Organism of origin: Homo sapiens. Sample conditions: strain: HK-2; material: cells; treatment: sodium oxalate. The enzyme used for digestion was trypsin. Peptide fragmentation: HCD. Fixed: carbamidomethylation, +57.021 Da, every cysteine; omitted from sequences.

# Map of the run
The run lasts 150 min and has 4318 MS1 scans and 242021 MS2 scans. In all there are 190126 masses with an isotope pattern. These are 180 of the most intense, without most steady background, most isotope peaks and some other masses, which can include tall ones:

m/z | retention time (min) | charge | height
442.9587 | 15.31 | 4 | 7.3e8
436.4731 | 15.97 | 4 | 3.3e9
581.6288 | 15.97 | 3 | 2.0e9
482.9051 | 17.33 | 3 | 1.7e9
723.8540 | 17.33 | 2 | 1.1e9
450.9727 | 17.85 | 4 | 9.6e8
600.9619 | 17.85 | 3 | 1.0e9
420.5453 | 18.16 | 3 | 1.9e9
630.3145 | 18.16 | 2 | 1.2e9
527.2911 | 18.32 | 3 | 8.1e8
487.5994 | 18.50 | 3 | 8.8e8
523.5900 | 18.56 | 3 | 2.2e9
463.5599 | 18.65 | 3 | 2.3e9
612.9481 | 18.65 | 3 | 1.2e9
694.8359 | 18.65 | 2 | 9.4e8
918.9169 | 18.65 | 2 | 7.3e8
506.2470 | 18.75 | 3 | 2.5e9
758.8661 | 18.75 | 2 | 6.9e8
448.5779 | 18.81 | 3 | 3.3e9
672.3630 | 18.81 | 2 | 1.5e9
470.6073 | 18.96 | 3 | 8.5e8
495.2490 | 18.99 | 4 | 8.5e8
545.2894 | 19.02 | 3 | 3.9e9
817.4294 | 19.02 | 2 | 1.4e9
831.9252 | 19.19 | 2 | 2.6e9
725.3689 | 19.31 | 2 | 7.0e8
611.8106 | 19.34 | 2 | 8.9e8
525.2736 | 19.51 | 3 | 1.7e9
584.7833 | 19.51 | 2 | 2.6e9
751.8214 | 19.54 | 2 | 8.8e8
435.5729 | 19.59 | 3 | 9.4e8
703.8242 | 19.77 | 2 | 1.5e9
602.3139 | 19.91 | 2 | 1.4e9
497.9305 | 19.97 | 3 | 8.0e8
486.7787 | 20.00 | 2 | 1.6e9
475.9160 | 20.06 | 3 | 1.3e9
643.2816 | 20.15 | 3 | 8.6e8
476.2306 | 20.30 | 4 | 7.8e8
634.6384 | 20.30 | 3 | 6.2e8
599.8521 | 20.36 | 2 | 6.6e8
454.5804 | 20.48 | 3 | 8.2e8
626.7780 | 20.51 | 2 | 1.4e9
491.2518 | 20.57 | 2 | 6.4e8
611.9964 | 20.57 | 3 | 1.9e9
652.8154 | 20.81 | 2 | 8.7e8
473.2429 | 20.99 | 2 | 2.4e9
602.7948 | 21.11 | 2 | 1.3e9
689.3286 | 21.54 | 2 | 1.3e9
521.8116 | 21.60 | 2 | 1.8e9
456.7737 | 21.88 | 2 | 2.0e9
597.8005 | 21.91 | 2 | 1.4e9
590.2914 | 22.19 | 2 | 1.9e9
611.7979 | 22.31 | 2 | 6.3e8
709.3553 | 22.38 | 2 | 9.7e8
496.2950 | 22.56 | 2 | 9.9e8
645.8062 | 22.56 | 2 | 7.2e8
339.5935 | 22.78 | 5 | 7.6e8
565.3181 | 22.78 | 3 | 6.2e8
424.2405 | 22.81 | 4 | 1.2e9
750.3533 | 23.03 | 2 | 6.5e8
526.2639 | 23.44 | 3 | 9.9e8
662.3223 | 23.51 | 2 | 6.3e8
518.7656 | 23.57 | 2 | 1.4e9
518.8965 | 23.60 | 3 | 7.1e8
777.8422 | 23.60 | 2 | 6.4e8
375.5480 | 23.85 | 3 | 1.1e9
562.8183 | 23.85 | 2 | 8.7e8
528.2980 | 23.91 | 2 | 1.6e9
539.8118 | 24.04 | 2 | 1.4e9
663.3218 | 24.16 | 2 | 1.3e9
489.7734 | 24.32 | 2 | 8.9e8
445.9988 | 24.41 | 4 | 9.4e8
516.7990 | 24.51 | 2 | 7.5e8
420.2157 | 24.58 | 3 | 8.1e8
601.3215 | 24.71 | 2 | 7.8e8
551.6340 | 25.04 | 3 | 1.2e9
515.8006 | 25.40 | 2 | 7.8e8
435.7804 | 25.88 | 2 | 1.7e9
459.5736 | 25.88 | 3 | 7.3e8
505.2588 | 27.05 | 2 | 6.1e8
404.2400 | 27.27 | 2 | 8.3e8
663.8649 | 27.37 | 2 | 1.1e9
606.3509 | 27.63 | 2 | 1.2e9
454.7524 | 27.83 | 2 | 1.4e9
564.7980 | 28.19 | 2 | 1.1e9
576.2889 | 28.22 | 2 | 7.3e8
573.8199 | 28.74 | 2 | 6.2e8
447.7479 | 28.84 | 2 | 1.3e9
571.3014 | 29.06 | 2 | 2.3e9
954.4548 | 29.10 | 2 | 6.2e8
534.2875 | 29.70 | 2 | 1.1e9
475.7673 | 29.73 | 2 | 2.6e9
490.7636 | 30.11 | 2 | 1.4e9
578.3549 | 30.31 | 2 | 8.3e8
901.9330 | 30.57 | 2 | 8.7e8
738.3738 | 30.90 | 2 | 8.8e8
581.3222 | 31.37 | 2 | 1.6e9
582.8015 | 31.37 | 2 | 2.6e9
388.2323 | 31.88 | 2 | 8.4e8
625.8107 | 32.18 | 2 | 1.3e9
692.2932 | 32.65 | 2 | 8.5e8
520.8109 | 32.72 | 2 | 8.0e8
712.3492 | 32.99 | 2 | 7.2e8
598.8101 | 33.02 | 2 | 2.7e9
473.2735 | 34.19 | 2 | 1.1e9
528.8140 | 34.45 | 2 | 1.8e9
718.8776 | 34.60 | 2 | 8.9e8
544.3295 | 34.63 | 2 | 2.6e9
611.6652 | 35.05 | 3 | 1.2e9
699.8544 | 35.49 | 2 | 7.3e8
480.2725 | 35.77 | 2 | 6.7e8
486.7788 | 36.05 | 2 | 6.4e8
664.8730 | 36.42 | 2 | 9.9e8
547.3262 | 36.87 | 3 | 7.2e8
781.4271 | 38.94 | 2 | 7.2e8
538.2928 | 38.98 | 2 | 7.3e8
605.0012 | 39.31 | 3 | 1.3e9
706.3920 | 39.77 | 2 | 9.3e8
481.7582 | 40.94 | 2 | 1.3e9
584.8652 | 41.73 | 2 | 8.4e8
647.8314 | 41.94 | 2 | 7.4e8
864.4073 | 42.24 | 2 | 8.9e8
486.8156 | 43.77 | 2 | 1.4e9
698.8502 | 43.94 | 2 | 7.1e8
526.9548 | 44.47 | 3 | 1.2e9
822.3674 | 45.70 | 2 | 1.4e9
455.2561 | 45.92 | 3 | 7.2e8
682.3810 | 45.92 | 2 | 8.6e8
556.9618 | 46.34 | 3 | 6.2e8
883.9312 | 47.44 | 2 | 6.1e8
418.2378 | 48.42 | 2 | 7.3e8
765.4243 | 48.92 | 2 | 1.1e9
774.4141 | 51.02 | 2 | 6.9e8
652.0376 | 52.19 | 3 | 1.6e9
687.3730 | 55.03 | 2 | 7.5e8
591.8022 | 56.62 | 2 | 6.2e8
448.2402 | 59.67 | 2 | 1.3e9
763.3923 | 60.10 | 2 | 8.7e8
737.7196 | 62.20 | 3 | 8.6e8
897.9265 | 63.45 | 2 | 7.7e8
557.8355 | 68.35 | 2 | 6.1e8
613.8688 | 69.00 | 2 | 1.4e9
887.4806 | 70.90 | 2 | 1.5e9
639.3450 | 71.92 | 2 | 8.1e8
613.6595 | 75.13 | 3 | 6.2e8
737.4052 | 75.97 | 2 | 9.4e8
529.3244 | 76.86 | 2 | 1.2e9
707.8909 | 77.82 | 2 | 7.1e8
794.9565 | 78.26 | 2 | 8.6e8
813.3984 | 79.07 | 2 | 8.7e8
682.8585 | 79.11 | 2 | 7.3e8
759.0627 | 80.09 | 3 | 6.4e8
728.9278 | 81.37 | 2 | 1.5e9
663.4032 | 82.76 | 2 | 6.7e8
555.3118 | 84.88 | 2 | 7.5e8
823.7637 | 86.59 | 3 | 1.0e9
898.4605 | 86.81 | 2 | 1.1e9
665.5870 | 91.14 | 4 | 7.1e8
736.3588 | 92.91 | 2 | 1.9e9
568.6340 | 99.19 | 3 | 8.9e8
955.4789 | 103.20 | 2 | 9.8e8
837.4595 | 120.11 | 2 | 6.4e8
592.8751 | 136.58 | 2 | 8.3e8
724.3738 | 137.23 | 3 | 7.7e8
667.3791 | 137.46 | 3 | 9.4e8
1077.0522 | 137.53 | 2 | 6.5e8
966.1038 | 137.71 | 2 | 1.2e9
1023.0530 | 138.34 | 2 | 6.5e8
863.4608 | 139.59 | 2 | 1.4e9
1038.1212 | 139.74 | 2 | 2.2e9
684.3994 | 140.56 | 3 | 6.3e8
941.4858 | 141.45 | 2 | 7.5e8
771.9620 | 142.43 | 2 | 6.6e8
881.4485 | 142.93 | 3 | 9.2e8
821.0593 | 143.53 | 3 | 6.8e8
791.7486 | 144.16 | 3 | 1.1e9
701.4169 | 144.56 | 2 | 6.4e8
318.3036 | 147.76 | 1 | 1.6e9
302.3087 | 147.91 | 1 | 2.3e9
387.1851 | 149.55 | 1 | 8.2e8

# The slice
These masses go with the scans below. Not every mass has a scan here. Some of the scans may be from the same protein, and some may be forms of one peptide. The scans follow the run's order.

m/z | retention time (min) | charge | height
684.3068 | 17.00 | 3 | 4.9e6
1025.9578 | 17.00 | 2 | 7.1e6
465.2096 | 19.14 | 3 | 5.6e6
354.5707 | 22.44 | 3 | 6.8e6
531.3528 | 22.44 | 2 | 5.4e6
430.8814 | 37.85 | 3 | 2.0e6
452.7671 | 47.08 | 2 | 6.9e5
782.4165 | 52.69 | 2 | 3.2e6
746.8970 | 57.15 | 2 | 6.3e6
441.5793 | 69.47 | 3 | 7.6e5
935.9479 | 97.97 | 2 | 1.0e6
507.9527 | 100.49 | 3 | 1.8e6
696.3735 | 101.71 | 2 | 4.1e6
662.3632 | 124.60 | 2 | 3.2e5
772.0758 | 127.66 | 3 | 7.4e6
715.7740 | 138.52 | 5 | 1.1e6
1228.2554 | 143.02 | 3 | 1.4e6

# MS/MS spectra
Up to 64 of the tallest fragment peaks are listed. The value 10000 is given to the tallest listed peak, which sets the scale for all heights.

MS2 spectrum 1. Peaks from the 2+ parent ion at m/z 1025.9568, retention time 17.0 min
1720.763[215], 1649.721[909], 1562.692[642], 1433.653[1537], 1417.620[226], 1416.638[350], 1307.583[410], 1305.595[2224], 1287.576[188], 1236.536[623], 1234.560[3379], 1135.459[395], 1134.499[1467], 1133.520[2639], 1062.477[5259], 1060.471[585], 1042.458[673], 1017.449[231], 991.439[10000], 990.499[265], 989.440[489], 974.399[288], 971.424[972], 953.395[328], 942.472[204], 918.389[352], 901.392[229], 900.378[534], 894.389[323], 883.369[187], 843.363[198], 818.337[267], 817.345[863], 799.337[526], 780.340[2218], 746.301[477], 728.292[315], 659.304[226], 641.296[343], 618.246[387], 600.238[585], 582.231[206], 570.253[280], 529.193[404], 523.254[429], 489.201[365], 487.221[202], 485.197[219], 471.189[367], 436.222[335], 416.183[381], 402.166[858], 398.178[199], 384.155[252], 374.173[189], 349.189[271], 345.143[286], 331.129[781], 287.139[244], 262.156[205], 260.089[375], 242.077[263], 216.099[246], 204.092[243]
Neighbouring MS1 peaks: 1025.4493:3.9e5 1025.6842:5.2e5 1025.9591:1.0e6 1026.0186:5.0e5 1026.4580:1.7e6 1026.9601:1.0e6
Match: DSGAASEQATAAPNPCSSSSR
Chance of being right: 99%
Source protein: Lipase maturation factor 2 (LMF2, Q9BU23)
Marked peaks:
1720.763[215] <y17>, 1649.721[909] <y16>, 1562.692[642] <y15>, 1433.653[1537] <y14>, 1417.620[226] <unassigned>, 1416.638[350] <y14-NH3>, 1307.583[410] <unassigned>, 1305.595[2224] <y13>, 1287.576[188] <y13-H2O>, 1236.536[623] <unassigned>, 1234.560[3379] <y12>, 1135.459[395] <unassigned>, 1134.499[1467] <unassigned>, 1133.520[2639] <y11>, 1062.477[5259] <y10>, 1060.471[585] <b12>, 1042.458[673] <b12-H2O>, 1017.449[231] <prec-NH3++>, 991.439[10000] <y9>, 990.499[265] <unassigned>, 989.440[489] <b11>, 974.399[288] <y9-NH3>, 971.424[972] <b11-H2O>, 953.395[328] <unassigned>, 942.472[204] <unassigned>, 918.389[352] <b10>, 901.392[229] <unassigned>, 900.378[534] <b10-H2O>, 894.389[323] <y8>, 883.369[187] <unassigned>, 843.363[198] <unassigned>, 818.337[267] <unassigned>, 817.345[863] <b9>, 799.337[526] <b9-H2O>, 780.340[2218] <y7>, 746.301[477] <b8>, 728.292[315] <b8-H2O>, 659.304[226] <unassigned>, 641.296[343] <unassigned>, 618.246[387] <b7>, 600.238[585] <b7-H2O>, 582.231[206] <unassigned>, 570.253[280] <unassigned>, 529.193[404] <unassigned>, 523.254[429] <y5>, 489.201[365] <b6>, 487.221[202] <unassigned>, 485.197[219] <unassigned>, 471.189[367] <b6-H2O>, 436.222[335] <y4>, 416.183[381] <ASEQ internal>, 402.166[858] <b5>, 398.178[199] <unassigned>, 384.155[252] <b5-H2O>, 374.173[189] <a5>, 349.189[271] <y3>, 345.143[286] <SEQ internal>, 331.129[781] <b4>, 287.139[244] <SGAA internal>, 262.156[205] <y2>, 260.089[375] <b3>, 242.077[263] <b3-H2O>, 216.099[246] <SGA internal>, 204.092[243] <unassigned>

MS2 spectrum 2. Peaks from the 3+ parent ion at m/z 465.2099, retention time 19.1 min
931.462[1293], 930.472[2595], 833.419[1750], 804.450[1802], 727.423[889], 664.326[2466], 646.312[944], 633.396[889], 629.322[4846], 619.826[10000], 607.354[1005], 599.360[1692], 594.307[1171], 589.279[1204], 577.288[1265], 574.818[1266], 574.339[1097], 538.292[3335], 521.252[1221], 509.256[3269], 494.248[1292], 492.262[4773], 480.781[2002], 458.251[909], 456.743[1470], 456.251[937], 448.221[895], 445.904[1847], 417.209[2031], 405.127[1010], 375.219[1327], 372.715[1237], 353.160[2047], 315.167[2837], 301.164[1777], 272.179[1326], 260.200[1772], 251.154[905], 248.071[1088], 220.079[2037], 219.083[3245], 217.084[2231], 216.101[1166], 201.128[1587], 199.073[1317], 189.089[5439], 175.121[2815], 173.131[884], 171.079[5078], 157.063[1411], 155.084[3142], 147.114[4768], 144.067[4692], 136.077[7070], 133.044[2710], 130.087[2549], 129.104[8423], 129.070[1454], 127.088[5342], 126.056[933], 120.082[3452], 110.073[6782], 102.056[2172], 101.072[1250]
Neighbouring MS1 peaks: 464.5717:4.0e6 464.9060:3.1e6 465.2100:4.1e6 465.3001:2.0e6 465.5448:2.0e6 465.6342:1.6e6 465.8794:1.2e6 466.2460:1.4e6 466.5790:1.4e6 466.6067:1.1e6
Match: DTCSPGFHGYPR
Chance of being right: 99%
Source protein: Laminin subunit alpha-5 (LAMA5, O15230)
Marked peaks:
931.462[1293] <unassigned>, 930.472[2595] <y8>, 833.419[1750] <y7>, 804.450[1802] <unassigned>, 727.423[889] <unassigned>, 664.326[2466] <unassigned>, 646.312[944] <unassigned>, 633.396[889] <unassigned>, 629.322[4846] <y5>, 619.826[10000] <unassigned>, 607.354[1005] <unassigned>, 599.360[1692] <unassigned>, 594.307[1171] <unassigned>, 589.279[1204] <y10++>, 577.288[1265] <unassigned>, 574.818[1266] <unassigned>, 574.339[1097] <unassigned>, 538.292[3335] <unassigned>, 521.252[1221] <unassigned>, 509.256[3269] <y9++>, 494.248[1292] <unassigned>, 492.262[4773] <y4>, 480.781[2002] <unassigned>, 458.251[909] <unassigned>, 456.743[1470] <unassigned>, 456.251[937] <unassigned>, 448.221[895] <unassigned>, 445.904[1847] <unassigned>, 417.209[2031] <y7++>, 405.127[1010] <unassigned>, 375.219[1327] <unassigned>, 372.715[1237] <unassigned>, 353.160[2047] <unassigned>, 315.167[2837] <y5++>, 301.164[1777] <unassigned>, 272.179[1326] <y2>, 260.200[1772] <unassigned>, 251.154[905] <unassigned>, 248.071[1088] <unassigned>, 220.079[2037] <unassigned>, 219.083[3245] <unassigned>, 217.084[2231] <b2>, 216.101[1166] <unassigned>, 201.128[1587] <unassigned>, 199.073[1317] <b2-H2O>, 189.089[5439] <a2>, 175.121[2815] <y1>, 173.131[884] <unassigned>, 171.079[5078] <unassigned>, 157.063[1411] <unassigned>, 155.084[3142] <unassigned>, 147.114[4768] <unassigned>, 144.067[4692] <unassigned>, 136.077[7070] <imm(Y)>, 133.044[2710] <imm(C(cam))>, 130.087[2549] <unassigned>, 129.104[8423] <unassigned>, 129.070[1454] <unassigned>, 127.088[5342] <unassigned>, 126.056[933] <unassigned>, 120.082[3452] <imm(F)>, 110.073[6782] <imm(H)>, 102.056[2172] <unassigned>, 101.072[1250] <unassigned>

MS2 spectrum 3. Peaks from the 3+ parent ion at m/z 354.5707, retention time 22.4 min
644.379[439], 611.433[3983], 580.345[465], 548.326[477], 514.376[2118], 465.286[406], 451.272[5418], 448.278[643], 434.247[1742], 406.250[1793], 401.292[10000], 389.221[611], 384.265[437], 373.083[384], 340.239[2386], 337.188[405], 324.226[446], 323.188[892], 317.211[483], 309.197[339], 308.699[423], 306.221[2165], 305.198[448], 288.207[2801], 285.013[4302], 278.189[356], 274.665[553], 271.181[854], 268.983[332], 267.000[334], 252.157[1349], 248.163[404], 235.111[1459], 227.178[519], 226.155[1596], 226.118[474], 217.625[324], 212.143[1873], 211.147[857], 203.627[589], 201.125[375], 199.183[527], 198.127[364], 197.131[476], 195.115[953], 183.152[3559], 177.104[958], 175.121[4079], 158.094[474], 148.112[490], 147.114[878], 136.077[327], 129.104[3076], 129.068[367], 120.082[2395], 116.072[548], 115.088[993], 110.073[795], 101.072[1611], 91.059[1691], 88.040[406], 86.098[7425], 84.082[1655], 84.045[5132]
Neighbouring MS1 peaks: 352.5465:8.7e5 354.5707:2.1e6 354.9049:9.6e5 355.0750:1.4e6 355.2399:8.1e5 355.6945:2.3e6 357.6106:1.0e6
Match: KPPQPIILR
Chance of being right: 99%
Source protein: Laminin subunit alpha-5 (LAMA5, O15230)
Marked peaks:
644.379[439] <b6-NH3>, 611.433[3983] <y5>, 580.345[465] <unassigned>, 548.326[477] <b5>, 514.376[2118] <y4>, 465.286[406] <unassigned>, 451.272[5418] <b4>, 448.278[643] <unassigned>, 434.247[1742] <b4-NH3>, 406.250[1793] <unassigned>, 401.292[10000] <y3>, 389.221[611] <unassigned>, 384.265[437] <y3-NH3>, 373.083[384] <unassigned>, 340.239[2386] <unassigned>, 337.188[405] <unassigned>, 324.226[446] <unassigned>, 323.188[892] <unassigned>, 317.211[483] <unassigned>, 309.197[339] <unassigned>, 308.699[423] <unassigned>, 306.221[2165] <y5++>, 305.198[448] <b3-H2O>, 288.207[2801] <y2>, 285.013[4302] <unassigned>, 278.189[356] <unassigned>, 274.665[553] <b5++>, 271.181[854] <y2-NH3>, 268.983[332] <unassigned>, 267.000[334] <unassigned>, 252.157[1349] <unassigned>, 248.163[404] <unassigned>, 235.111[1459] <unassigned>, 227.178[519] <II internal>, 226.155[1596] <b2>, 226.118[474] <unassigned>, 217.625[324] <b4-NH3++>, 212.143[1873] <unassigned>, 211.147[857] <PI internal>, 203.627[589] <unassigned>, 201.125[375] <unassigned>, 199.183[527] <II-CO internal>, 198.127[364] <unassigned>, 197.131[476] <unassigned>, 195.115[953] <PP internal>, 183.152[3559] <PI-CO internal>, 177.104[958] <unassigned>, 175.121[4079] <y1>, 158.094[474] <y1-NH3>, 148.112[490] <unassigned>, 147.114[878] <unassigned>, 136.077[327] <unassigned>, 129.104[3076] <unassigned>, 129.068[367] <unassigned>, 120.082[2395] <unassigned>, 116.072[548] <unassigned>, 115.088[993] <unassigned>, 110.073[795] <unassigned>, 101.072[1611] <imm(Q)>, 91.059[1691] <unassigned>, 88.040[406] <unassigned>, 86.098[7425] <imm(L/I)>, 84.082[1655] <imm(K-NH3)>, 84.045[5132] <imm(Q-NH3)>

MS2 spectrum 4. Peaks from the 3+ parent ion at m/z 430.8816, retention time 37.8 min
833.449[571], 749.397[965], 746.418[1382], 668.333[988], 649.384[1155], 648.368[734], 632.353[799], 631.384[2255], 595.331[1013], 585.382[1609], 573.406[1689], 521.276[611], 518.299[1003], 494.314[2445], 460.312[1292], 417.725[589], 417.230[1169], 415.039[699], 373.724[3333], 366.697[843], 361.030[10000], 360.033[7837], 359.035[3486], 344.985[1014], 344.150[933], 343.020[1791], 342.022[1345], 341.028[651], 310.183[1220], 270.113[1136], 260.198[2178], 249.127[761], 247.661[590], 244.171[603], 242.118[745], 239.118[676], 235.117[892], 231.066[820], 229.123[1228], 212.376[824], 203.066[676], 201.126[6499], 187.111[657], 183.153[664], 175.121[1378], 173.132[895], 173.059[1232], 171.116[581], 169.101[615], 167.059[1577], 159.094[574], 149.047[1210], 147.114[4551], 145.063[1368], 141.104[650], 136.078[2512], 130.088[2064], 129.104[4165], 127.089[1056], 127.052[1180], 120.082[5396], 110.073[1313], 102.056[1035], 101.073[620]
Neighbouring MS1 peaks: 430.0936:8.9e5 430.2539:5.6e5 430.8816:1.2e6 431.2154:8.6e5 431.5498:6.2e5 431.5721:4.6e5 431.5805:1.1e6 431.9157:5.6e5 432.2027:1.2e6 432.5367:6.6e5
Match: DGGDLTHWVYK
Chance of being right: 70%
Source protein: S-adenosylhomocysteine hydrolase-like protein 1 (AHCYL1, O43865), if the peptide is right
Marked peaks:
833.449[571] <unassigned>, 749.397[965] <unassigned>, 746.418[1382] <unassigned>, 668.333[988] <unassigned>, 649.384[1155] <unassigned>, 648.368[734] <unassigned>, 632.353[799] <unassigned>, 631.384[2255] <unassigned>, 595.331[1013] <y4>, 585.382[1609] <unassigned>, 573.406[1689] <unassigned>, 521.276[611] <unassigned>, 518.299[1003] <unassigned>, 494.314[2445] <unassigned>, 460.312[1292] <unassigned>, 417.725[589] <unassigned>, 417.230[1169] <unassigned>, 415.039[699] <unassigned>, 373.724[3333] <unassigned>, 366.697[843] <y5++>, 361.030[10000] <unassigned>, 360.033[7837] <unassigned>, 359.035[3486] <unassigned>, 344.985[1014] <unassigned>, 344.150[933] <unassigned>, 343.020[1791] <unassigned>, 342.022[1345] <unassigned>, 341.028[651] <unassigned>, 310.183[1220] <unassigned>, 270.113[1136] <unassigned>, 260.198[2178] <unassigned>, 249.127[761] <unassigned>, 247.661[590] <unassigned>, 244.171[603] <unassigned>, 242.118[745] <unassigned>, 239.118[676] <unassigned>, 235.117[892] <unassigned>, 231.066[820] <unassigned>, 229.123[1228] <unassigned>, 212.376[824] <unassigned>, 203.066[676] <unassigned>, 201.126[6499] <unassigned>, 187.111[657] <unassigned>, 183.153[664] <unassigned>, 175.121[1378] <unassigned>, 173.132[895] <unassigned>, 173.059[1232] <b2>, 171.116[581] <unassigned>, 169.101[615] <unassigned>, 167.059[1577] <unassigned>, 159.094[574] <imm(W)>, 149.047[1210] <unassigned>, 147.114[4551] <y1>, 145.063[1368] <a2>, 141.104[650] <unassigned>, 136.078[2512] <imm(Y)>, 130.088[2064] <y1-NH3>, 129.104[4165] <y1-H2O>, 127.089[1056] <unassigned>, 127.052[1180] <unassigned>, 120.082[5396] <unassigned>, 110.073[1313] <imm(H)>, 102.056[1035] <unassigned>, 101.073[620] <unassigned>

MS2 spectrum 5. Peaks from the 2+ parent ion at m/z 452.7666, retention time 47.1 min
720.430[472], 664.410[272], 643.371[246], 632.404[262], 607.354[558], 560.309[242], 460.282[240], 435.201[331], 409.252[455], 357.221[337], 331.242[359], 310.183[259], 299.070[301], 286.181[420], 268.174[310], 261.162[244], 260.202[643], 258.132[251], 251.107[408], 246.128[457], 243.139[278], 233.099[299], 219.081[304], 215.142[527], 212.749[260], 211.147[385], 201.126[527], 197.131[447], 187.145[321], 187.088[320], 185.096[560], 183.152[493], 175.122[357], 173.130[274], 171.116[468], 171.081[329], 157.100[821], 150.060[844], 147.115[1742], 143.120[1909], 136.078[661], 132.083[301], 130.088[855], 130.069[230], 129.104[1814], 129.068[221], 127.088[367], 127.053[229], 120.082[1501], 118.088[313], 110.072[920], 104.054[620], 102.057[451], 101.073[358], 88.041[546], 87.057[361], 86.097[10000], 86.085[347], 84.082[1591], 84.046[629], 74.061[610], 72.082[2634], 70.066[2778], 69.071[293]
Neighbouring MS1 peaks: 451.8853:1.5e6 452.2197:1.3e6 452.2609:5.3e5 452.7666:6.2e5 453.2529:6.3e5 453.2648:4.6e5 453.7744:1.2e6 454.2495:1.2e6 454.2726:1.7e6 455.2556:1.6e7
Match: SPLFAELK
Chance of being right: 90%
Source protein: Serine/threonine-protein kinase 24 (STK24, Q9Y6E0)
Marked peaks:
720.430[472] <y6>, 664.410[272] <unassigned>, 643.371[246] <unassigned>, 632.404[262] <unassigned>, 607.354[558] <y5>, 560.309[242] <unassigned>, 460.282[240] <y4>, 435.201[331] <unassigned>, 409.252[455] <y7++>, 357.221[337] <unassigned>, 331.242[359] <unassigned>, 310.183[259] <unassigned>, 299.070[301] <unassigned>, 286.181[420] <unassigned>, 268.174[310] <unassigned>, 261.162[244] <LF internal>, 260.202[643] <y2>, 258.132[251] <unassigned>, 251.107[408] <unassigned>, 246.128[457] <unassigned>, 243.139[278] <EL internal>, 233.099[299] <unassigned>, 219.081[304] <unassigned>, 215.142[527] <EL-CO internal>, 212.749[260] <unassigned>, 211.147[385] <PL internal>, 201.126[527] <unassigned>, 197.131[447] <unassigned>, 187.145[321] <unassigned>, 187.088[320] <unassigned>, 185.096[560] <b2>, 183.152[493] <PL-CO internal>, 175.122[357] <unassigned>, 173.130[274] <unassigned>, 171.116[468] <unassigned>, 171.081[329] <unassigned>, 157.100[821] <a2>, 150.060[844] <unassigned>, 147.115[1742] <y1>, 143.120[1909] <unassigned>, 136.078[661] <unassigned>, 132.083[301] <unassigned>, 130.088[855] <y1-NH3>, 130.069[230] <unassigned>, 129.104[1814] <y1-H2O>, 129.068[221] <unassigned>, 127.088[367] <unassigned>, 127.053[229] <unassigned>, 120.082[1501] <imm(F)>, 118.088[313] <unassigned>, 110.072[920] <unassigned>, 104.054[620] <unassigned>, 102.057[451] <imm(E)>, 101.073[358] <unassigned>, 88.041[546] <unassigned>, 87.057[361] <unassigned>, 86.097[10000] <imm(L/I)>, 86.085[347] <unassigned>, 84.082[1591] <imm(K-NH3)>, 84.046[629] <imm(E-H2O)>, 74.061[610] <unassigned>, 72.082[2634] <unassigned>, 70.066[2778] <imm(P)>, 69.071[293] <unassigned>

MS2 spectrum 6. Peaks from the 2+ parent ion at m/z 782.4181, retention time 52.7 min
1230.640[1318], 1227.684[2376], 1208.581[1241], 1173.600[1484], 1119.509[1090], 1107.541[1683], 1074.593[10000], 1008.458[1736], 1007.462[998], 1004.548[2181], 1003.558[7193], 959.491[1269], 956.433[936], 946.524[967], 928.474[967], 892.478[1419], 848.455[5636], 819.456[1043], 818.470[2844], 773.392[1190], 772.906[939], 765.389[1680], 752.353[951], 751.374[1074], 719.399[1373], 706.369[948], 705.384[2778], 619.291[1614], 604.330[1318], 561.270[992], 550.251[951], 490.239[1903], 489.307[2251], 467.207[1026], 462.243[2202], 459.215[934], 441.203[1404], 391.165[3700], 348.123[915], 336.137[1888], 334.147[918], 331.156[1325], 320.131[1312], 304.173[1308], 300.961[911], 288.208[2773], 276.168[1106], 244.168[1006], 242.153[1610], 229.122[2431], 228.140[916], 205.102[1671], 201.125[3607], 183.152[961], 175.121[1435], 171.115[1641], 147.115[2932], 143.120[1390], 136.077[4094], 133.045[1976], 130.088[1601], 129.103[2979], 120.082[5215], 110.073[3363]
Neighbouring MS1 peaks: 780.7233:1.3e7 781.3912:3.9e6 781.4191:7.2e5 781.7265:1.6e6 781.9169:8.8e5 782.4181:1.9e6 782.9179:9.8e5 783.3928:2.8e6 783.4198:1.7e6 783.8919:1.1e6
Match: ADFGVAGQLTDTQIK
Chance of being right: 99%
Source protein: Serine/threonine-protein kinase 24 (STK24, Q9Y6E0) (or a close relative)
Marked peaks:
1230.640[1318] <unassigned>, 1227.684[2376] <unassigned>, 1208.581[1241] <unassigned>, 1173.600[1484] <unassigned>, 1119.509[1090] <unassigned>, 1107.541[1683] <unassigned>, 1074.593[10000] <y10>, 1008.458[1736] <unassigned>, 1007.462[998] <unassigned>, 1004.548[2181] <unassigned>, 1003.558[7193] <y9>, 959.491[1269] <unassigned>, 956.433[936] <unassigned>, 946.524[967] <y8>, 928.474[967] <unassigned>, 892.478[1419] <unassigned>, 848.455[5636] <unassigned>, 819.456[1043] <unassigned>, 818.470[2844] <y7>, 773.392[1190] <prec-H2O++>, 772.906[939] <unassigned>, 765.389[1680] <unassigned>, 752.353[951] <unassigned>, 751.374[1074] <unassigned>, 719.399[1373] <unassigned>, 706.369[948] <unassigned>, 705.384[2778] <y6>, 619.291[1614] <unassigned>, 604.330[1318] <y5>, 561.270[992] <b6>, 550.251[951] <unassigned>, 490.239[1903] <b5>, 489.307[2251] <y4>, 467.207[1026] <unassigned>, 462.243[2202] <unassigned>, 459.215[934] <unassigned>, 441.203[1404] <unassigned>, 391.165[3700] <b4>, 348.123[915] <unassigned>, 336.137[1888] <unassigned>, 334.147[918] <b3>, 331.156[1325] <unassigned>, 320.131[1312] <unassigned>, 304.173[1308] <unassigned>, 300.961[911] <unassigned>, 288.208[2773] <unassigned>, 276.168[1106] <unassigned>, 244.168[1006] <unassigned>, 242.153[1610] <unassigned>, 229.122[2431] <unassigned>, 228.140[916] <unassigned>, 205.102[1671] <unassigned>, 201.125[3607] <unassigned>, 183.152[961] <unassigned>, 175.121[1435] <unassigned>, 171.115[1641] <unassigned>, 147.115[2932] <y1>, 143.120[1390] <unassigned>, 136.077[4094] <unassigned>, 133.045[1976] <unassigned>, 130.088[1601] <y1-NH3>, 129.103[2979] <y1-H2O>, 120.082[5215] <imm(F)>, 110.073[3363] <unassigned>

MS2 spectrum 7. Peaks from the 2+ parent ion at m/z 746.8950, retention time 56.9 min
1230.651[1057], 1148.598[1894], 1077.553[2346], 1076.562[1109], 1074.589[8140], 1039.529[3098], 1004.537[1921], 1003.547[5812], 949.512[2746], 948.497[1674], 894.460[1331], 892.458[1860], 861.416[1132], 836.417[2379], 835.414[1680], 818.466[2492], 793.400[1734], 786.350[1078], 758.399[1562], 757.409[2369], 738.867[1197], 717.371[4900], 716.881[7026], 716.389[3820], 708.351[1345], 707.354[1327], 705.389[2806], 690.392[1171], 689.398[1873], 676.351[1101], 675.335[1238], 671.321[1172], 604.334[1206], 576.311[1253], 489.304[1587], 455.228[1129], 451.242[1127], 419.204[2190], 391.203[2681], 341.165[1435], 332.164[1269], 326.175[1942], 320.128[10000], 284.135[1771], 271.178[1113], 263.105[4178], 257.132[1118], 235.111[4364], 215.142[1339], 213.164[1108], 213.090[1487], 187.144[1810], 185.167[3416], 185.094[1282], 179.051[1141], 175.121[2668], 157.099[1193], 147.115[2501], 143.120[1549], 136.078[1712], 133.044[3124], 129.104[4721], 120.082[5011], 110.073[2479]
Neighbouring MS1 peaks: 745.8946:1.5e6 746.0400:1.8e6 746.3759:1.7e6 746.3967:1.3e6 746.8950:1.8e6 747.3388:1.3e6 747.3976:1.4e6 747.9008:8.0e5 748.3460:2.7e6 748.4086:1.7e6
Against scan 6, this peptide measures about 71.05 Da lighter. The peaks in common include that scan's y1, y4, y5, y6, y7, y9 and y10. Shifted by that mass: that scan's b3 to 263.105 (b2 here), b4 to 320.128 (b3 here), b5 to 419.204 (b4 here).
Match: DFGVAGQLTDTQIK
Chance of being right: 99%
Source protein: Serine/threonine-protein kinase 24 (STK24, Q9Y6E0) (or a close relative)
Marked peaks:
1230.651[1057] <y12>, 1148.598[1894] <unassigned>, 1077.553[2346] <unassigned>, 1076.562[1109] <unassigned>, 1074.589[8140] <y10>, 1039.529[3098] <unassigned>, 1004.537[1921] <unassigned>, 1003.547[5812] <y9>, 949.512[2746] <unassigned>, 948.497[1674] <unassigned>, 894.460[1331] <unassigned>, 892.458[1860] <unassigned>, 861.416[1132] <unassigned>, 836.417[2379] <unassigned>, 835.414[1680] <unassigned>, 818.466[2492] <y7>, 793.400[1734] <unassigned>, 786.350[1078] <unassigned>, 758.399[1562] <unassigned>, 757.409[2369] <unassigned>, 738.867[1197] <unassigned>, 717.371[4900] <unassigned>, 716.881[7026] <unassigned>, 716.389[3820] <unassigned>, 708.351[1345] <unassigned>, 707.354[1327] <unassigned>, 705.389[2806] <y6>, 690.392[1171] <unassigned>, 689.398[1873] <unassigned>, 676.351[1101] <unassigned>, 675.335[1238] <unassigned>, 671.321[1172] <unassigned>, 604.334[1206] <y5>, 576.311[1253] <unassigned>, 489.304[1587] <y4>, 455.228[1129] <unassigned>, 451.242[1127] <unassigned>, 419.204[2190] <b4>, 391.203[2681] <a4>, 341.165[1435] <unassigned>, 332.164[1269] <unassigned>, 326.175[1942] <unassigned>, 320.128[10000] <b3>, 284.135[1771] <unassigned>, 271.178[1113] <unassigned>, 263.105[4178] <b2>, 257.132[1118] <unassigned>, 235.111[4364] <a2>, 215.142[1339] <unassigned>, 213.164[1108] <unassigned>, 213.090[1487] <unassigned>, 187.144[1810] <unassigned>, 185.167[3416] <unassigned>, 185.094[1282] <unassigned>, 179.051[1141] <unassigned>, 175.121[2668] <unassigned>, 157.099[1193] <unassigned>, 147.115[2501] <y1>, 143.120[1549] <unassigned>, 136.078[1712] <unassigned>, 133.044[3124] <unassigned>, 129.104[4721] <y1-H2O>, 120.082[5011] <imm(F)>, 110.073[2479] <unassigned>

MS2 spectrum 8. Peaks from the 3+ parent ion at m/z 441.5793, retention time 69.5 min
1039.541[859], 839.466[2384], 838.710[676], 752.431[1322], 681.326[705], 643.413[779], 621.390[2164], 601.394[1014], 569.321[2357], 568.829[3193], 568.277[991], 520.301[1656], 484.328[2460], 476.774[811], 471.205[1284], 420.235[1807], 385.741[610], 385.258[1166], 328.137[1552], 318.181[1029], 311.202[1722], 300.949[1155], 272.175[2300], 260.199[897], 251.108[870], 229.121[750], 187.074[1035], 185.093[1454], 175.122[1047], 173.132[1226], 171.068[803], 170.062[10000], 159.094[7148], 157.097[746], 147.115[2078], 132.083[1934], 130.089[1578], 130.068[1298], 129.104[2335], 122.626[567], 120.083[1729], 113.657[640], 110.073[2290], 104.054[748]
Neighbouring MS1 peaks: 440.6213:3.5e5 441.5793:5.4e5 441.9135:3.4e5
Match: WPSLSMHVLPR
Chance of being right: 99%
Source protein: Laminin subunit alpha-5 (LAMA5, O15230)
Marked peaks:
1039.541[859] <unassigned>, 839.466[2384] <y7>, 838.710[676] <unassigned>, 752.431[1322] <y6>, 681.326[705] <unassigned>, 643.413[779] <unassigned>, 621.390[2164] <y5>, 601.394[1014] <unassigned>, 569.321[2357] <unassigned>, 568.829[3193] <y10++>, 568.277[991] <unassigned>, 520.301[1656] <y9++>, 484.328[2460] <y4>, 476.774[811] <y8++>, 471.205[1284] <unassigned>, 420.235[1807] <y7++>, 385.741[610] <unassigned>, 385.258[1166] <y3>, 328.137[1552] <unassigned>, 318.181[1029] <unassigned>, 311.202[1722] <y5++>, 300.949[1155] <unassigned>, 272.175[2300] <y2>, 260.199[897] <unassigned>, 251.108[870] <unassigned>, 229.121[750] <unassigned>, 187.074[1035] <unassigned>, 185.093[1454] <unassigned>, 175.122[1047] <y1>, 173.132[1226] <unassigned>, 171.068[803] <unassigned>, 170.062[10000] <unassigned>, 159.094[7148] <imm(W)>, 157.097[746] <unassigned>, 147.115[2078] <unassigned>, 132.083[1934] <unassigned>, 130.089[1578] <unassigned>, 130.068[1298] <unassigned>, 129.104[2335] <unassigned>, 122.626[567] <unassigned>, 120.083[1729] <unassigned>, 113.657[640] <unassigned>, 110.073[2290] <imm(H)>, 104.054[748] <imm(M)>

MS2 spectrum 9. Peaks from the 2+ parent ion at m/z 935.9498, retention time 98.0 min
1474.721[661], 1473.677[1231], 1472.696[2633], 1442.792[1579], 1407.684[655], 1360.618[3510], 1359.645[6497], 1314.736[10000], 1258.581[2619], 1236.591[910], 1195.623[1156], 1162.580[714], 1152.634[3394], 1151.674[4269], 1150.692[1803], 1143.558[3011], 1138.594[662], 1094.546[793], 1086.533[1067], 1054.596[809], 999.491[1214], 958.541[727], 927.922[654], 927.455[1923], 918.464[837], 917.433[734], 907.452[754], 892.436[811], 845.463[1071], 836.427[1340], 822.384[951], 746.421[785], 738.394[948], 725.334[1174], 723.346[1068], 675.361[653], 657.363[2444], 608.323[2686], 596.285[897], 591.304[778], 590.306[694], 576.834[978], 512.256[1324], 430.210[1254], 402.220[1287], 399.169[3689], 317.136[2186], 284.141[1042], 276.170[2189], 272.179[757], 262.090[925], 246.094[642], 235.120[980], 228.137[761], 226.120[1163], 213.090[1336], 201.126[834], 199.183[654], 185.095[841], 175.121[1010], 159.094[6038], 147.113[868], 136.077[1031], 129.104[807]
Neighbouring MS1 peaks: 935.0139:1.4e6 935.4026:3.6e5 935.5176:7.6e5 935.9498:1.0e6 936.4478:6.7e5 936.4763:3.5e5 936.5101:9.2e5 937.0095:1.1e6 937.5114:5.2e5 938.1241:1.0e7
Match: DPWLTDGSYLDGTGFAR
Chance of being right: 99%
Source protein: Laminin subunit alpha-5 (LAMA5, O15230)
Marked peaks:
1474.721[661] <unassigned>, 1473.677[1231] <unassigned>, 1472.696[2633] <y14>, 1442.792[1579] <unassigned>, 1407.684[655] <unassigned>, 1360.618[3510] <unassigned>, 1359.645[6497] <y13>, 1314.736[10000] <unassigned>, 1258.581[2619] <y12>, 1236.591[910] <unassigned>, 1195.623[1156] <unassigned>, 1162.580[714] <unassigned>, 1152.634[3394] <unassigned>, 1151.674[4269] <unassigned>, 1150.692[1803] <unassigned>, 1143.558[3011] <y11>, 1138.594[662] <unassigned>, 1094.546[793] <unassigned>, 1086.533[1067] <y10>, 1054.596[809] <unassigned>, 999.491[1214] <y9>, 958.541[727] <unassigned>, 927.922[654] <unassigned>, 927.455[1923] <unassigned>, 918.464[837] <unassigned>, 917.433[734] <unassigned>, 907.452[754] <unassigned>, 892.436[811] <unassigned>, 845.463[1071] <unassigned>, 836.427[1340] <y8>, 822.384[951] <unassigned>, 746.421[785] <unassigned>, 738.394[948] <unassigned>, 725.334[1174] <unassigned>, 723.346[1068] <y7>, 675.361[653] <unassigned>, 657.363[2444] <unassigned>, 608.323[2686] <y6>, 596.285[897] <unassigned>, 591.304[778] <y6-NH3>, 590.306[694] <y6-H2O>, 576.834[978] <unassigned>, 512.256[1324] <b4>, 430.210[1254] <unassigned>, 402.220[1287] <unassigned>, 399.169[3689] <b3>, 317.136[2186] <unassigned>, 284.141[1042] <unassigned>, 276.170[2189] <unassigned>, 272.179[757] <unassigned>, 262.090[925] <unassigned>, 246.094[642] <unassigned>, 235.120[980] <unassigned>, 228.137[761] <unassigned>, 226.120[1163] <unassigned>, 213.090[1336] <b2>, 201.126[834] <unassigned>, 199.183[654] <unassigned>, 185.095[841] <a2>, 175.121[1010] <y1>, 159.094[6038] <imm(W)>, 147.113[868] <unassigned>, 136.077[1031] <imm(Y)>, 129.104[807] <unassigned>

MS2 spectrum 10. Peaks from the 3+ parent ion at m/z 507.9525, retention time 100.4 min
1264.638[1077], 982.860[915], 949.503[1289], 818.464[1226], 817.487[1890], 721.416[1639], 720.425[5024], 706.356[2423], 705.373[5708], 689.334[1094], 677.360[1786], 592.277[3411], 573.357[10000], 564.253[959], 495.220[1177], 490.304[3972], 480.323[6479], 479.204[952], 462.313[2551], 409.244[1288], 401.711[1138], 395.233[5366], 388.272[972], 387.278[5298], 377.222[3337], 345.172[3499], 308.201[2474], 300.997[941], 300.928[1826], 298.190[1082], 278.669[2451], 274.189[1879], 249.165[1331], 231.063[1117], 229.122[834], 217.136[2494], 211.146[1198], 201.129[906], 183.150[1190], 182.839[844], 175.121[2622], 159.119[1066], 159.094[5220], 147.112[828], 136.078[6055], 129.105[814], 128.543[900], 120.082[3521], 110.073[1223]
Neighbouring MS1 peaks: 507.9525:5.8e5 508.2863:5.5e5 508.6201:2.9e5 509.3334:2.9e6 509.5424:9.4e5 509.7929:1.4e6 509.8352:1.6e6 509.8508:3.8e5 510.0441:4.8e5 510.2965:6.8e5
Match: LPHEDLPFWLVR
Chance of being right: 99%
Source protein: Lipase maturation factor 2 (LMF2, Q9BU23)
Marked peaks:
1264.638[1077] <unassigned>, 982.860[915] <unassigned>, 949.503[1289] <unassigned>, 818.464[1226] <unassigned>, 817.487[1890] <y6>, 721.416[1639] <unassigned>, 720.425[5024] <y5>, 706.356[2423] <unassigned>, 705.373[5708] <unassigned>, 689.334[1094] <PHEDLP internal>, 677.360[1786] <unassigned>, 592.277[3411] <b5>, 573.357[10000] <y4>, 564.253[959] <unassigned>, 495.220[1177] <unassigned>, 490.304[3972] <unassigned>, 480.323[6479] <unassigned>, 479.204[952] <unassigned>, 462.313[2551] <unassigned>, 409.244[1288] <y6++>, 401.711[1138] <b7++>, 395.233[5366] <unassigned>, 388.272[972] <unassigned>, 387.278[5298] <y3>, 377.222[3337] <unassigned>, 345.172[3499] <unassigned>, 308.201[2474] <unassigned>, 300.997[941] <unassigned>, 300.928[1826] <unassigned>, 298.190[1082] <unassigned>, 278.669[2451] <y4-NH3++>, 274.189[1879] <y2>, 249.165[1331] <unassigned>, 231.063[1117] <unassigned>, 229.122[834] <DL internal>, 217.136[2494] <unassigned>, 211.146[1198] <b2>, 201.129[906] <unassigned>, 183.150[1190] <a2>, 182.839[844] <unassigned>, 175.121[2622] <y1>, 159.119[1066] <unassigned>, 159.094[5220] <imm(W)>, 147.112[828] <unassigned>, 136.078[6055] <unassigned>, 129.105[814] <unassigned>, 128.543[900] <unassigned>, 120.082[3521] <imm(F)>, 110.073[1223] <imm(H)>

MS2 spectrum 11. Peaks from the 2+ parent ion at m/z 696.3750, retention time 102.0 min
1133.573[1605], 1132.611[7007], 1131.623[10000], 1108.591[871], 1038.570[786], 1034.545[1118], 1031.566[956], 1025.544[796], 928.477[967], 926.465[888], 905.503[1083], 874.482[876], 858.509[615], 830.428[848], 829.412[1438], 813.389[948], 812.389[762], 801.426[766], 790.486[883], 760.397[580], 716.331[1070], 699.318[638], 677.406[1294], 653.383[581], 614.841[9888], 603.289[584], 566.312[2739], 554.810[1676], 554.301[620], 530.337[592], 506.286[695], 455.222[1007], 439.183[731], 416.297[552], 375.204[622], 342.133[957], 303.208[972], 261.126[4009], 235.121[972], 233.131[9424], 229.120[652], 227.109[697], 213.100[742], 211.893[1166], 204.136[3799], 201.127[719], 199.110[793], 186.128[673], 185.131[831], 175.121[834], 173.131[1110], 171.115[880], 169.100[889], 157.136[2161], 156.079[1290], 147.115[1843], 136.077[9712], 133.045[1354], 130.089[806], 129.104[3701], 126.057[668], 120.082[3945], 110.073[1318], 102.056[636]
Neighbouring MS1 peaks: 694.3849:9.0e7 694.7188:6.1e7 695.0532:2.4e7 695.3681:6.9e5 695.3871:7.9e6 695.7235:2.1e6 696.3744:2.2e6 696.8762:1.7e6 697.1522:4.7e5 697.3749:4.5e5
Match: YPPEDIFNLVGK
Chance of being right: 99%
Source protein: N-acetylneuraminate-9-phosphate synthase (NANS, Q9NR45)
Marked peaks:
1133.573[1605] <unassigned>, 1132.611[7007] <unassigned>, 1131.623[10000] <y10>, 1108.591[871] <unassigned>, 1038.570[786] <unassigned>, 1034.545[1118] <y9>, 1031.566[956] <unassigned>, 1025.544[796] <unassigned>, 928.477[967] <unassigned>, 926.465[888] <unassigned>, 905.503[1083] <y8>, 874.482[876] <unassigned>, 858.509[615] <unassigned>, 830.428[848] <unassigned>, 829.412[1438] <unassigned>, 813.389[948] <unassigned>, 812.389[762] <unassigned>, 801.426[766] <unassigned>, 790.486[883] <y7>, 760.397[580] <unassigned>, 716.331[1070] <PEDIFN internal>, 699.318[638] <unassigned>, 677.406[1294] <y6>, 653.383[581] <unassigned>, 614.841[9888] <y11++>, 603.289[584] <unassigned>, 566.312[2739] <y10++>, 554.810[1676] <unassigned>, 554.301[620] <unassigned>, 530.337[592] <y5>, 506.286[695] <unassigned>, 455.222[1007] <PEDI internal>, 439.183[731] <unassigned>, 416.297[552] <y4>, 375.204[622] <unassigned>, 342.133[957] <PED internal>, 303.208[972] <y3>, 261.126[4009] <b2>, 235.121[972] <unassigned>, 233.131[9424] <a2>, 229.120[652] <DI internal>, 227.109[697] <unassigned>, 213.100[742] <unassigned>, 211.893[1166] <unassigned>, 204.136[3799] <y2>, 201.127[719] <DI-CO internal>, 199.110[793] <unassigned>, 186.128[673] <unassigned>, 185.131[831] <unassigned>, 175.121[834] <unassigned>, 173.131[1110] <unassigned>, 171.115[880] <unassigned>, 169.100[889] <unassigned>, 157.136[2161] <unassigned>, 156.079[1290] <unassigned>, 147.115[1843] <y1>, 136.077[9712] <imm(Y)>, 133.045[1354] <unassigned>, 130.089[806] <y1-NH3>, 129.104[3701] <y1-H2O>, 126.057[668] <unassigned>, 120.082[3945] <imm(F)>, 110.073[1318] <unassigned>, 102.056[636] <imm(E)>

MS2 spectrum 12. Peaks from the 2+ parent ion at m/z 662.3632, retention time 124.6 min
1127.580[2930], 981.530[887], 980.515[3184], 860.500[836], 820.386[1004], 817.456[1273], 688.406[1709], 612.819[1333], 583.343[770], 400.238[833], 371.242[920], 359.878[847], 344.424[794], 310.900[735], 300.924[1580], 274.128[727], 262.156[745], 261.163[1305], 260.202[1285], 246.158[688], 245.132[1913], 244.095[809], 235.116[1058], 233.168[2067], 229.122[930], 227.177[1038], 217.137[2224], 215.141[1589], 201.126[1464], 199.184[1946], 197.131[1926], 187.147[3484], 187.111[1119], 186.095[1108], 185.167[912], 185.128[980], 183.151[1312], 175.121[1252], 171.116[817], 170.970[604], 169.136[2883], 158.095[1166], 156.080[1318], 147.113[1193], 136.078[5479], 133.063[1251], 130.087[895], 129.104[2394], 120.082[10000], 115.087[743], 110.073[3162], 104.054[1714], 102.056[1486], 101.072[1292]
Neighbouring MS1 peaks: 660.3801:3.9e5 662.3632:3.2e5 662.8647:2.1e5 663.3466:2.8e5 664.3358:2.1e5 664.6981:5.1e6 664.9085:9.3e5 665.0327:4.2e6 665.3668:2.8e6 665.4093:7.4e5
Match: VPFYEWLELK
Chance of being right: 99%
Source protein: FAST kinase domain-containing protein 4 (TBRG4, Q969Z0)
Marked peaks:
1127.580[2930] <y8>, 981.530[887] <unassigned>, 980.515[3184] <y7>, 860.500[836] <unassigned>, 820.386[1004] <unassigned>, 817.456[1273] <y6>, 688.406[1709] <y5>, 612.819[1333] <y9++>, 583.343[770] <unassigned>, 400.238[833] <unassigned>, 371.242[920] <unassigned>, 359.878[847] <unassigned>, 344.424[794] <unassigned>, 310.900[735] <unassigned>, 300.924[1580] <unassigned>, 274.128[727] <unassigned>, 262.156[745] <unassigned>, 261.163[1305] <unassigned>, 260.202[1285] <y2>, 246.158[688] <unassigned>, 245.132[1913] <unassigned>, 244.095[809] <unassigned>, 235.116[1058] <unassigned>, 233.168[2067] <unassigned>, 229.122[930] <unassigned>, 227.177[1038] <unassigned>, 217.137[2224] <unassigned>, 215.141[1589] <unassigned>, 201.126[1464] <unassigned>, 199.184[1946] <unassigned>, 197.131[1926] <b2>, 187.147[3484] <unassigned>, 187.111[1119] <unassigned>, 186.095[1108] <unassigned>, 185.167[912] <unassigned>, 185.128[980] <unassigned>, 183.151[1312] <unassigned>, 175.121[1252] <unassigned>, 171.116[817] <unassigned>, 170.970[604] <unassigned>, 169.136[2883] <a2>, 158.095[1166] <unassigned>, 156.080[1318] <unassigned>, 147.113[1193] <y1>, 136.078[5479] <imm(Y)>, 133.063[1251] <unassigned>, 130.087[895] <y1-NH3>, 129.104[2394] <y1-H2O>, 120.082[10000] <imm(F)>, 115.087[743] <unassigned>, 110.073[3162] <unassigned>, 104.054[1714] <unassigned>, 102.056[1486] <imm(E)>, 101.072[1292] <unassigned>

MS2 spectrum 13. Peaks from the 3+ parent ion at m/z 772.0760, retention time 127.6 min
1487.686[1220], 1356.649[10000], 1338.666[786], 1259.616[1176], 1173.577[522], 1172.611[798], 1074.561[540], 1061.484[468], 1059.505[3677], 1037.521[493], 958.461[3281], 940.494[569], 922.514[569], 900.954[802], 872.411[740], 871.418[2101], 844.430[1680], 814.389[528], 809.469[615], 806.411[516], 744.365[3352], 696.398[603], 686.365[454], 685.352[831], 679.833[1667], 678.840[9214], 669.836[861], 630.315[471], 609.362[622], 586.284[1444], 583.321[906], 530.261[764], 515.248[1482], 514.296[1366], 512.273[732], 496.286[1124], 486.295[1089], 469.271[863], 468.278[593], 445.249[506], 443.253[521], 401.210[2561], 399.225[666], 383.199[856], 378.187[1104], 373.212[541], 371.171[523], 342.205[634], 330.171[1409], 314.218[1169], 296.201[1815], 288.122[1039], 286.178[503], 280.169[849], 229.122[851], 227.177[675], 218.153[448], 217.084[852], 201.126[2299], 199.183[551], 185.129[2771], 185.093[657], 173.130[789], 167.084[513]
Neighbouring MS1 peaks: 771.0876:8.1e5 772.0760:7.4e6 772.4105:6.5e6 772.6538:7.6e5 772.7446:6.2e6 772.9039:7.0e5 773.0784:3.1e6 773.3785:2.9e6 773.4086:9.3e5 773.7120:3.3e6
Match: LATDLLSLMPSLTSGEVAHCAK
Chance of being right: 99%
Source protein: FAST kinase domain-containing protein 4 (TBRG4, Q969Z0)
Marked peaks:
1487.686[1220] <y14>, 1356.649[10000] <y13>, 1338.666[786] <y13-H2O>, 1259.616[1176] <y12>, 1173.577[522] <unassigned>, 1172.611[798] <unassigned>, 1074.561[540] <unassigned>, 1061.484[468] <unassigned>, 1059.505[3677] <y10>, 1037.521[493] <unassigned>, 958.461[3281] <y9>, 940.494[569] <unassigned>, 922.514[569] <unassigned>, 900.954[802] <y17++>, 872.411[740] <unassigned>, 871.418[2101] <y8>, 844.430[1680] <y16++>, 814.389[528] <y7>, 809.469[615] <b8-H2O>, 806.411[516] <unassigned>, 744.365[3352] <y14++>, 696.398[603] <b7-H2O>, 686.365[454] <unassigned>, 685.352[831] <y6>, 679.833[1667] <unassigned>, 678.840[9214] <y13++>, 669.836[861] <y13-H2O++>, 630.315[471] <y12++>, 609.362[622] <b6-H2O>, 586.284[1444] <y5>, 583.321[906] <unassigned>, 530.261[764] <y10++>, 515.248[1482] <y4>, 514.296[1366] <b5>, 512.273[732] <unassigned>, 496.286[1124] <b5-H2O>, 486.295[1089] <a5>, 469.271[863] <unassigned>, 468.278[593] <unassigned>, 445.249[506] <LSLM internal>, 443.253[521] <TDLL internal>, 401.210[2561] <b4>, 399.225[666] <unassigned>, 383.199[856] <b4-H2O>, 378.187[1104] <y3>, 373.212[541] <a4>, 371.171[523] <unassigned>, 342.205[634] <DLL internal>, 330.171[1409] <TDL internal>, 314.218[1169] <unassigned>, 296.201[1815] <unassigned>, 288.122[1039] <ATD internal>, 286.178[503] <b3>, 280.169[849] <unassigned>, 229.122[851] <DL internal>, 227.177[675] <LL internal>, 218.153[448] <y2>, 217.084[852] <TD internal>, 201.126[2299] <y2-NH3>, 199.183[551] <LL-CO internal>, 185.129[2771] <b2>, 185.093[657] <PS internal>, 173.130[789] <unassigned>, 167.084[513] <PS-H2O internal>

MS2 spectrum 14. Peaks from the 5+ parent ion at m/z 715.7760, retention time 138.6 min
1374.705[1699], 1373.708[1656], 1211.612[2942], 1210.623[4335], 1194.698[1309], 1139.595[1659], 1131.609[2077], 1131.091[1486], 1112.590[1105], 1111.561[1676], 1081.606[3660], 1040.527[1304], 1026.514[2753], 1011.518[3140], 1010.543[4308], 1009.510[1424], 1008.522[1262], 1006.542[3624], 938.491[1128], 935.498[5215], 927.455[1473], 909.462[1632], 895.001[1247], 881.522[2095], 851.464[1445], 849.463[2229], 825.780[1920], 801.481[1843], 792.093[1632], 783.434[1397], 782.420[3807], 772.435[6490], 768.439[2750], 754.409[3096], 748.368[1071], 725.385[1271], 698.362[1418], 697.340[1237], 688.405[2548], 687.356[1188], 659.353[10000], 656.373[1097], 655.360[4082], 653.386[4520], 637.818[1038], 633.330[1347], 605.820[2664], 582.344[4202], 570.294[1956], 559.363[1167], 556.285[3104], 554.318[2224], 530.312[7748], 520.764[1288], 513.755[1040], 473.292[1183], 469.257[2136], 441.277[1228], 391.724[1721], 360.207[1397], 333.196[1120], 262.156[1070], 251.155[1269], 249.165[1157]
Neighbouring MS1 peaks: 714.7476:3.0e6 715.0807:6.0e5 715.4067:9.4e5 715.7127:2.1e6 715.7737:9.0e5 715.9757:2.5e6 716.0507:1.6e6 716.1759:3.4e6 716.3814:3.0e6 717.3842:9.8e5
Match: HLAFLAESCATLSQEQHSQELLAELLTHLER
Chance of being right: 99%
Source protein: FAST kinase domain-containing protein 4 (TBRG4, Q969Z0)
Marked peaks:
1374.705[1699] <unassigned>, 1373.708[1656] <unassigned>, 1211.612[2942] <unassigned>, 1210.623[4335] <unassigned>, 1194.698[1309] <y10>, 1139.595[1659] <unassigned>, 1131.609[2077] <unassigned>, 1131.091[1486] <y19++>, 1112.590[1105] <unassigned>, 1111.561[1676] <unassigned>, 1081.606[3660] <y9>, 1040.527[1304] <unassigned>, 1026.514[2753] <unassigned>, 1011.518[3140] <unassigned>, 1010.543[4308] <y8>, 1009.510[1424] <unassigned>, 1008.522[1262] <unassigned>, 1006.542[3624] <unassigned>, 938.491[1128] <unassigned>, 935.498[5215] <unassigned>, 927.455[1473] <unassigned>, 909.462[1632] <unassigned>, 895.001[1247] <y15++>, 881.522[2095] <y7>, 851.464[1445] <b8-H2O>, 849.463[2229] <y22+++>, 825.780[1920] <y21+++>, 801.481[1843] <unassigned>, 792.093[1632] <y20+++>, 783.434[1397] <unassigned>, 782.420[3807] <b7>, 772.435[6490] <unassigned>, 768.439[2750] <y6>, 754.409[3096] <y19+++>, 748.368[1071] <unassigned>, 725.385[1271] <y18+++>, 698.362[1418] <unassigned>, 697.340[1237] <unassigned>, 688.405[2548] <unassigned>, 687.356[1188] <unassigned>, 659.353[10000] <unassigned>, 656.373[1097] <unassigned>, 655.360[4082] <y5>, 653.386[4520] <b6>, 637.818[1038] <unassigned>, 633.330[1347] <unassigned>, 605.820[2664] <unassigned>, 582.344[4202] <b5>, 570.294[1956] <unassigned>, 559.363[1167] <unassigned>, 556.285[3104] <unassigned>, 554.318[2224] <y4>, 530.312[7748] <unassigned>, 520.764[1288] <unassigned>, 513.755[1040] <unassigned>, 473.292[1183] <unassigned>, 469.257[2136] <b4>, 441.277[1228] <y7++>, 391.724[1721] <b7++>, 360.207[1397] <unassigned>, 333.196[1120] <unassigned>, 262.156[1070] <unassigned>, 251.155[1269] <b2>, 249.165[1157] <unassigned>

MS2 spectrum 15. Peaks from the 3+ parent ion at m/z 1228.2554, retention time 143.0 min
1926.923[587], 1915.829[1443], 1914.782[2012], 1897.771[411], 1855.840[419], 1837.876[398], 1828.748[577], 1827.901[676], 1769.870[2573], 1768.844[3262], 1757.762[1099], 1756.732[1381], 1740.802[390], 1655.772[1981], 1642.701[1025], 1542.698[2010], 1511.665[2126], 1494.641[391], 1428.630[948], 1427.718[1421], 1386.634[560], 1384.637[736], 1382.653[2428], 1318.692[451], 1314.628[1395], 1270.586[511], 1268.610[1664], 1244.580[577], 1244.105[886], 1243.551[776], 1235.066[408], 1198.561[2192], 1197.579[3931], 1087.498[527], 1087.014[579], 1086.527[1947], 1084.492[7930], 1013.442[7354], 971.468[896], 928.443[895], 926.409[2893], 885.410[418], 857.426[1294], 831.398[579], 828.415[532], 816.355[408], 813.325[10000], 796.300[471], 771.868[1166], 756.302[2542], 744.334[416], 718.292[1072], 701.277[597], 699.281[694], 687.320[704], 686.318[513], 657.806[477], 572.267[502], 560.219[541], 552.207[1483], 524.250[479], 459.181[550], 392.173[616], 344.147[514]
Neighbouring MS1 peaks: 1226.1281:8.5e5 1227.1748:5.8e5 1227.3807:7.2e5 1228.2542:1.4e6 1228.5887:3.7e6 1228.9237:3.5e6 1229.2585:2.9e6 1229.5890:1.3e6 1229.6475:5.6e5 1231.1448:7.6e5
Match: GVTEHYGINIDDIDLISANMENALASIGGFCCGR
Chance of being right: 99%
Source protein: Serine palmitoyltransferase 1 (SPTLC1, O15269)
Marked peaks:
1926.923[587] <b18>, 1915.829[1443] <unassigned>, 1914.782[2012] <unassigned>, 1897.771[411] <y18-NH3>, 1855.840[419] <unassigned>, 1837.876[398] <b17-H2O>, 1828.748[577] <unassigned>, 1827.901[676] <unassigned>, 1769.870[2573] <unassigned>, 1768.844[3262] <b16>, 1757.762[1099] <unassigned>, 1756.732[1381] <y16>, 1740.802[390] <unassigned>, 1655.772[1981] <b15>, 1642.701[1025] <y15>, 1542.698[2010] <b14>, 1511.665[2126] <y14>, 1494.641[391] <y14-NH3>, 1428.630[948] <unassigned>, 1427.718[1421] <b13>, 1386.634[560] <unassigned>, 1384.637[736] <unassigned>, 1382.653[2428] <y13>, 1318.692[451] <unassigned>, 1314.628[1395] <b12>, 1270.586[511] <unassigned>, 1268.610[1664] <y12>, 1244.580[577] <unassigned>, 1244.105[886] <unassigned>, 1243.551[776] <unassigned>, 1235.066[408] <b23-NH3++>, 1198.561[2192] <unassigned>, 1197.579[3931] <y11>, 1087.498[527] <unassigned>, 1087.014[579] <unassigned>, 1086.527[1947] <b20++>, 1084.492[7930] <y10>, 1013.442[7354] <y9>, 971.468[896] <b9>, 928.443[895] <b17++>, 926.409[2893] <y8>, 885.410[418] <unassigned>, 857.426[1294] <b8>, 831.398[579] <unassigned>, 828.415[532] <b15++>, 816.355[408] <unassigned>, 813.325[10000] <y7>, 796.300[471] <y7-NH3>, 771.868[1166] <b14++>, 756.302[2542] <y6>, 744.334[416] <b7>, 718.292[1072] <unassigned>, 701.277[597] <unassigned>, 699.281[694] <y5>, 687.320[704] <b6>, 686.318[513] <unassigned>, 657.806[477] <b12++>, 572.267[502] <unassigned>, 560.219[541] <unassigned>, 552.207[1483] <y4>, 524.250[479] <b5>, 459.181[550] <unassigned>, 392.173[616] <y3>, 344.147[514] <IDD internal>

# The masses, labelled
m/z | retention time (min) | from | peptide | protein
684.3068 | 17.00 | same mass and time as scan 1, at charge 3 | DSGAASEQATAAPNPCSSSSR | LMF2
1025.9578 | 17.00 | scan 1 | DSGAASEQATAAPNPCSSSSR | LMF2
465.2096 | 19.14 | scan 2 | DTCSPGFHGYPR | LAMA5
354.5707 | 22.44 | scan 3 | KPPQPIILR | LAMA5
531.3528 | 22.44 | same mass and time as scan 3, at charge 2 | KPPQPIILR | LAMA5
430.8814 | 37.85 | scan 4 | DGGDLTHWVYK (uncertain) | AHCYL1, if the peptide is right
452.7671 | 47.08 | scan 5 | SPLFAELK | STK24
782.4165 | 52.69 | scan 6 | ADFGVAGQLTDTQIK | STK24 (or a close relative)
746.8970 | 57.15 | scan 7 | DFGVAGQLTDTQIK | STK24 (or a close relative)
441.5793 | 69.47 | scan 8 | WPSLSMHVLPR | LAMA5
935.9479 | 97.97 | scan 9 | DPWLTDGSYLDGTGFAR | LAMA5
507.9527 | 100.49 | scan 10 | LPHEDLPFWLVR | LMF2
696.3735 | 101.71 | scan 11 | YPPEDIFNLVGK | NANS
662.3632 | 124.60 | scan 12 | VPFYEWLELK | TBRG4
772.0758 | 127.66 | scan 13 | LATDLLSLMPSLTSGEVAHCAK | TBRG4
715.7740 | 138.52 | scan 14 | HLAFLAESCATLSQEQHSQELLAELLTHLER | TBRG4
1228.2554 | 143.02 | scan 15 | GVTEHYGINIDDIDLISANMENALASIGGFCCGR | SPTLC1

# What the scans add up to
- Scans 1 and 10: 2 peptides of Lipase maturation factor 2 (LMF2, Q9BU23). These scans cover residues 161-172 and 681-701 of its 707 residues.
- Scans 2, 3, 8 and 9: 4 peptides of Laminin subunit alpha-5 (LAMA5, O15230). These scans cover residues 1227-1235, 1562-1573, 2937-2953 and 3363-3373 of its 3695 residues.
- Scans 5, 6 and 7: 3 peptides of Serine/threonine-protein kinase 24 (STK24, Q9Y6E0). These scans cover residues 173-187 and 381-388 of its 443 residues. 2 of the peptides could also come from a close relative.
- Scans 12, 13 and 14: 3 peptides of FAST kinase domain-containing protein 4 (TBRG4, Q969Z0). These scans cover residues 183-213, 316-337 and 599-608 of its 631 residues.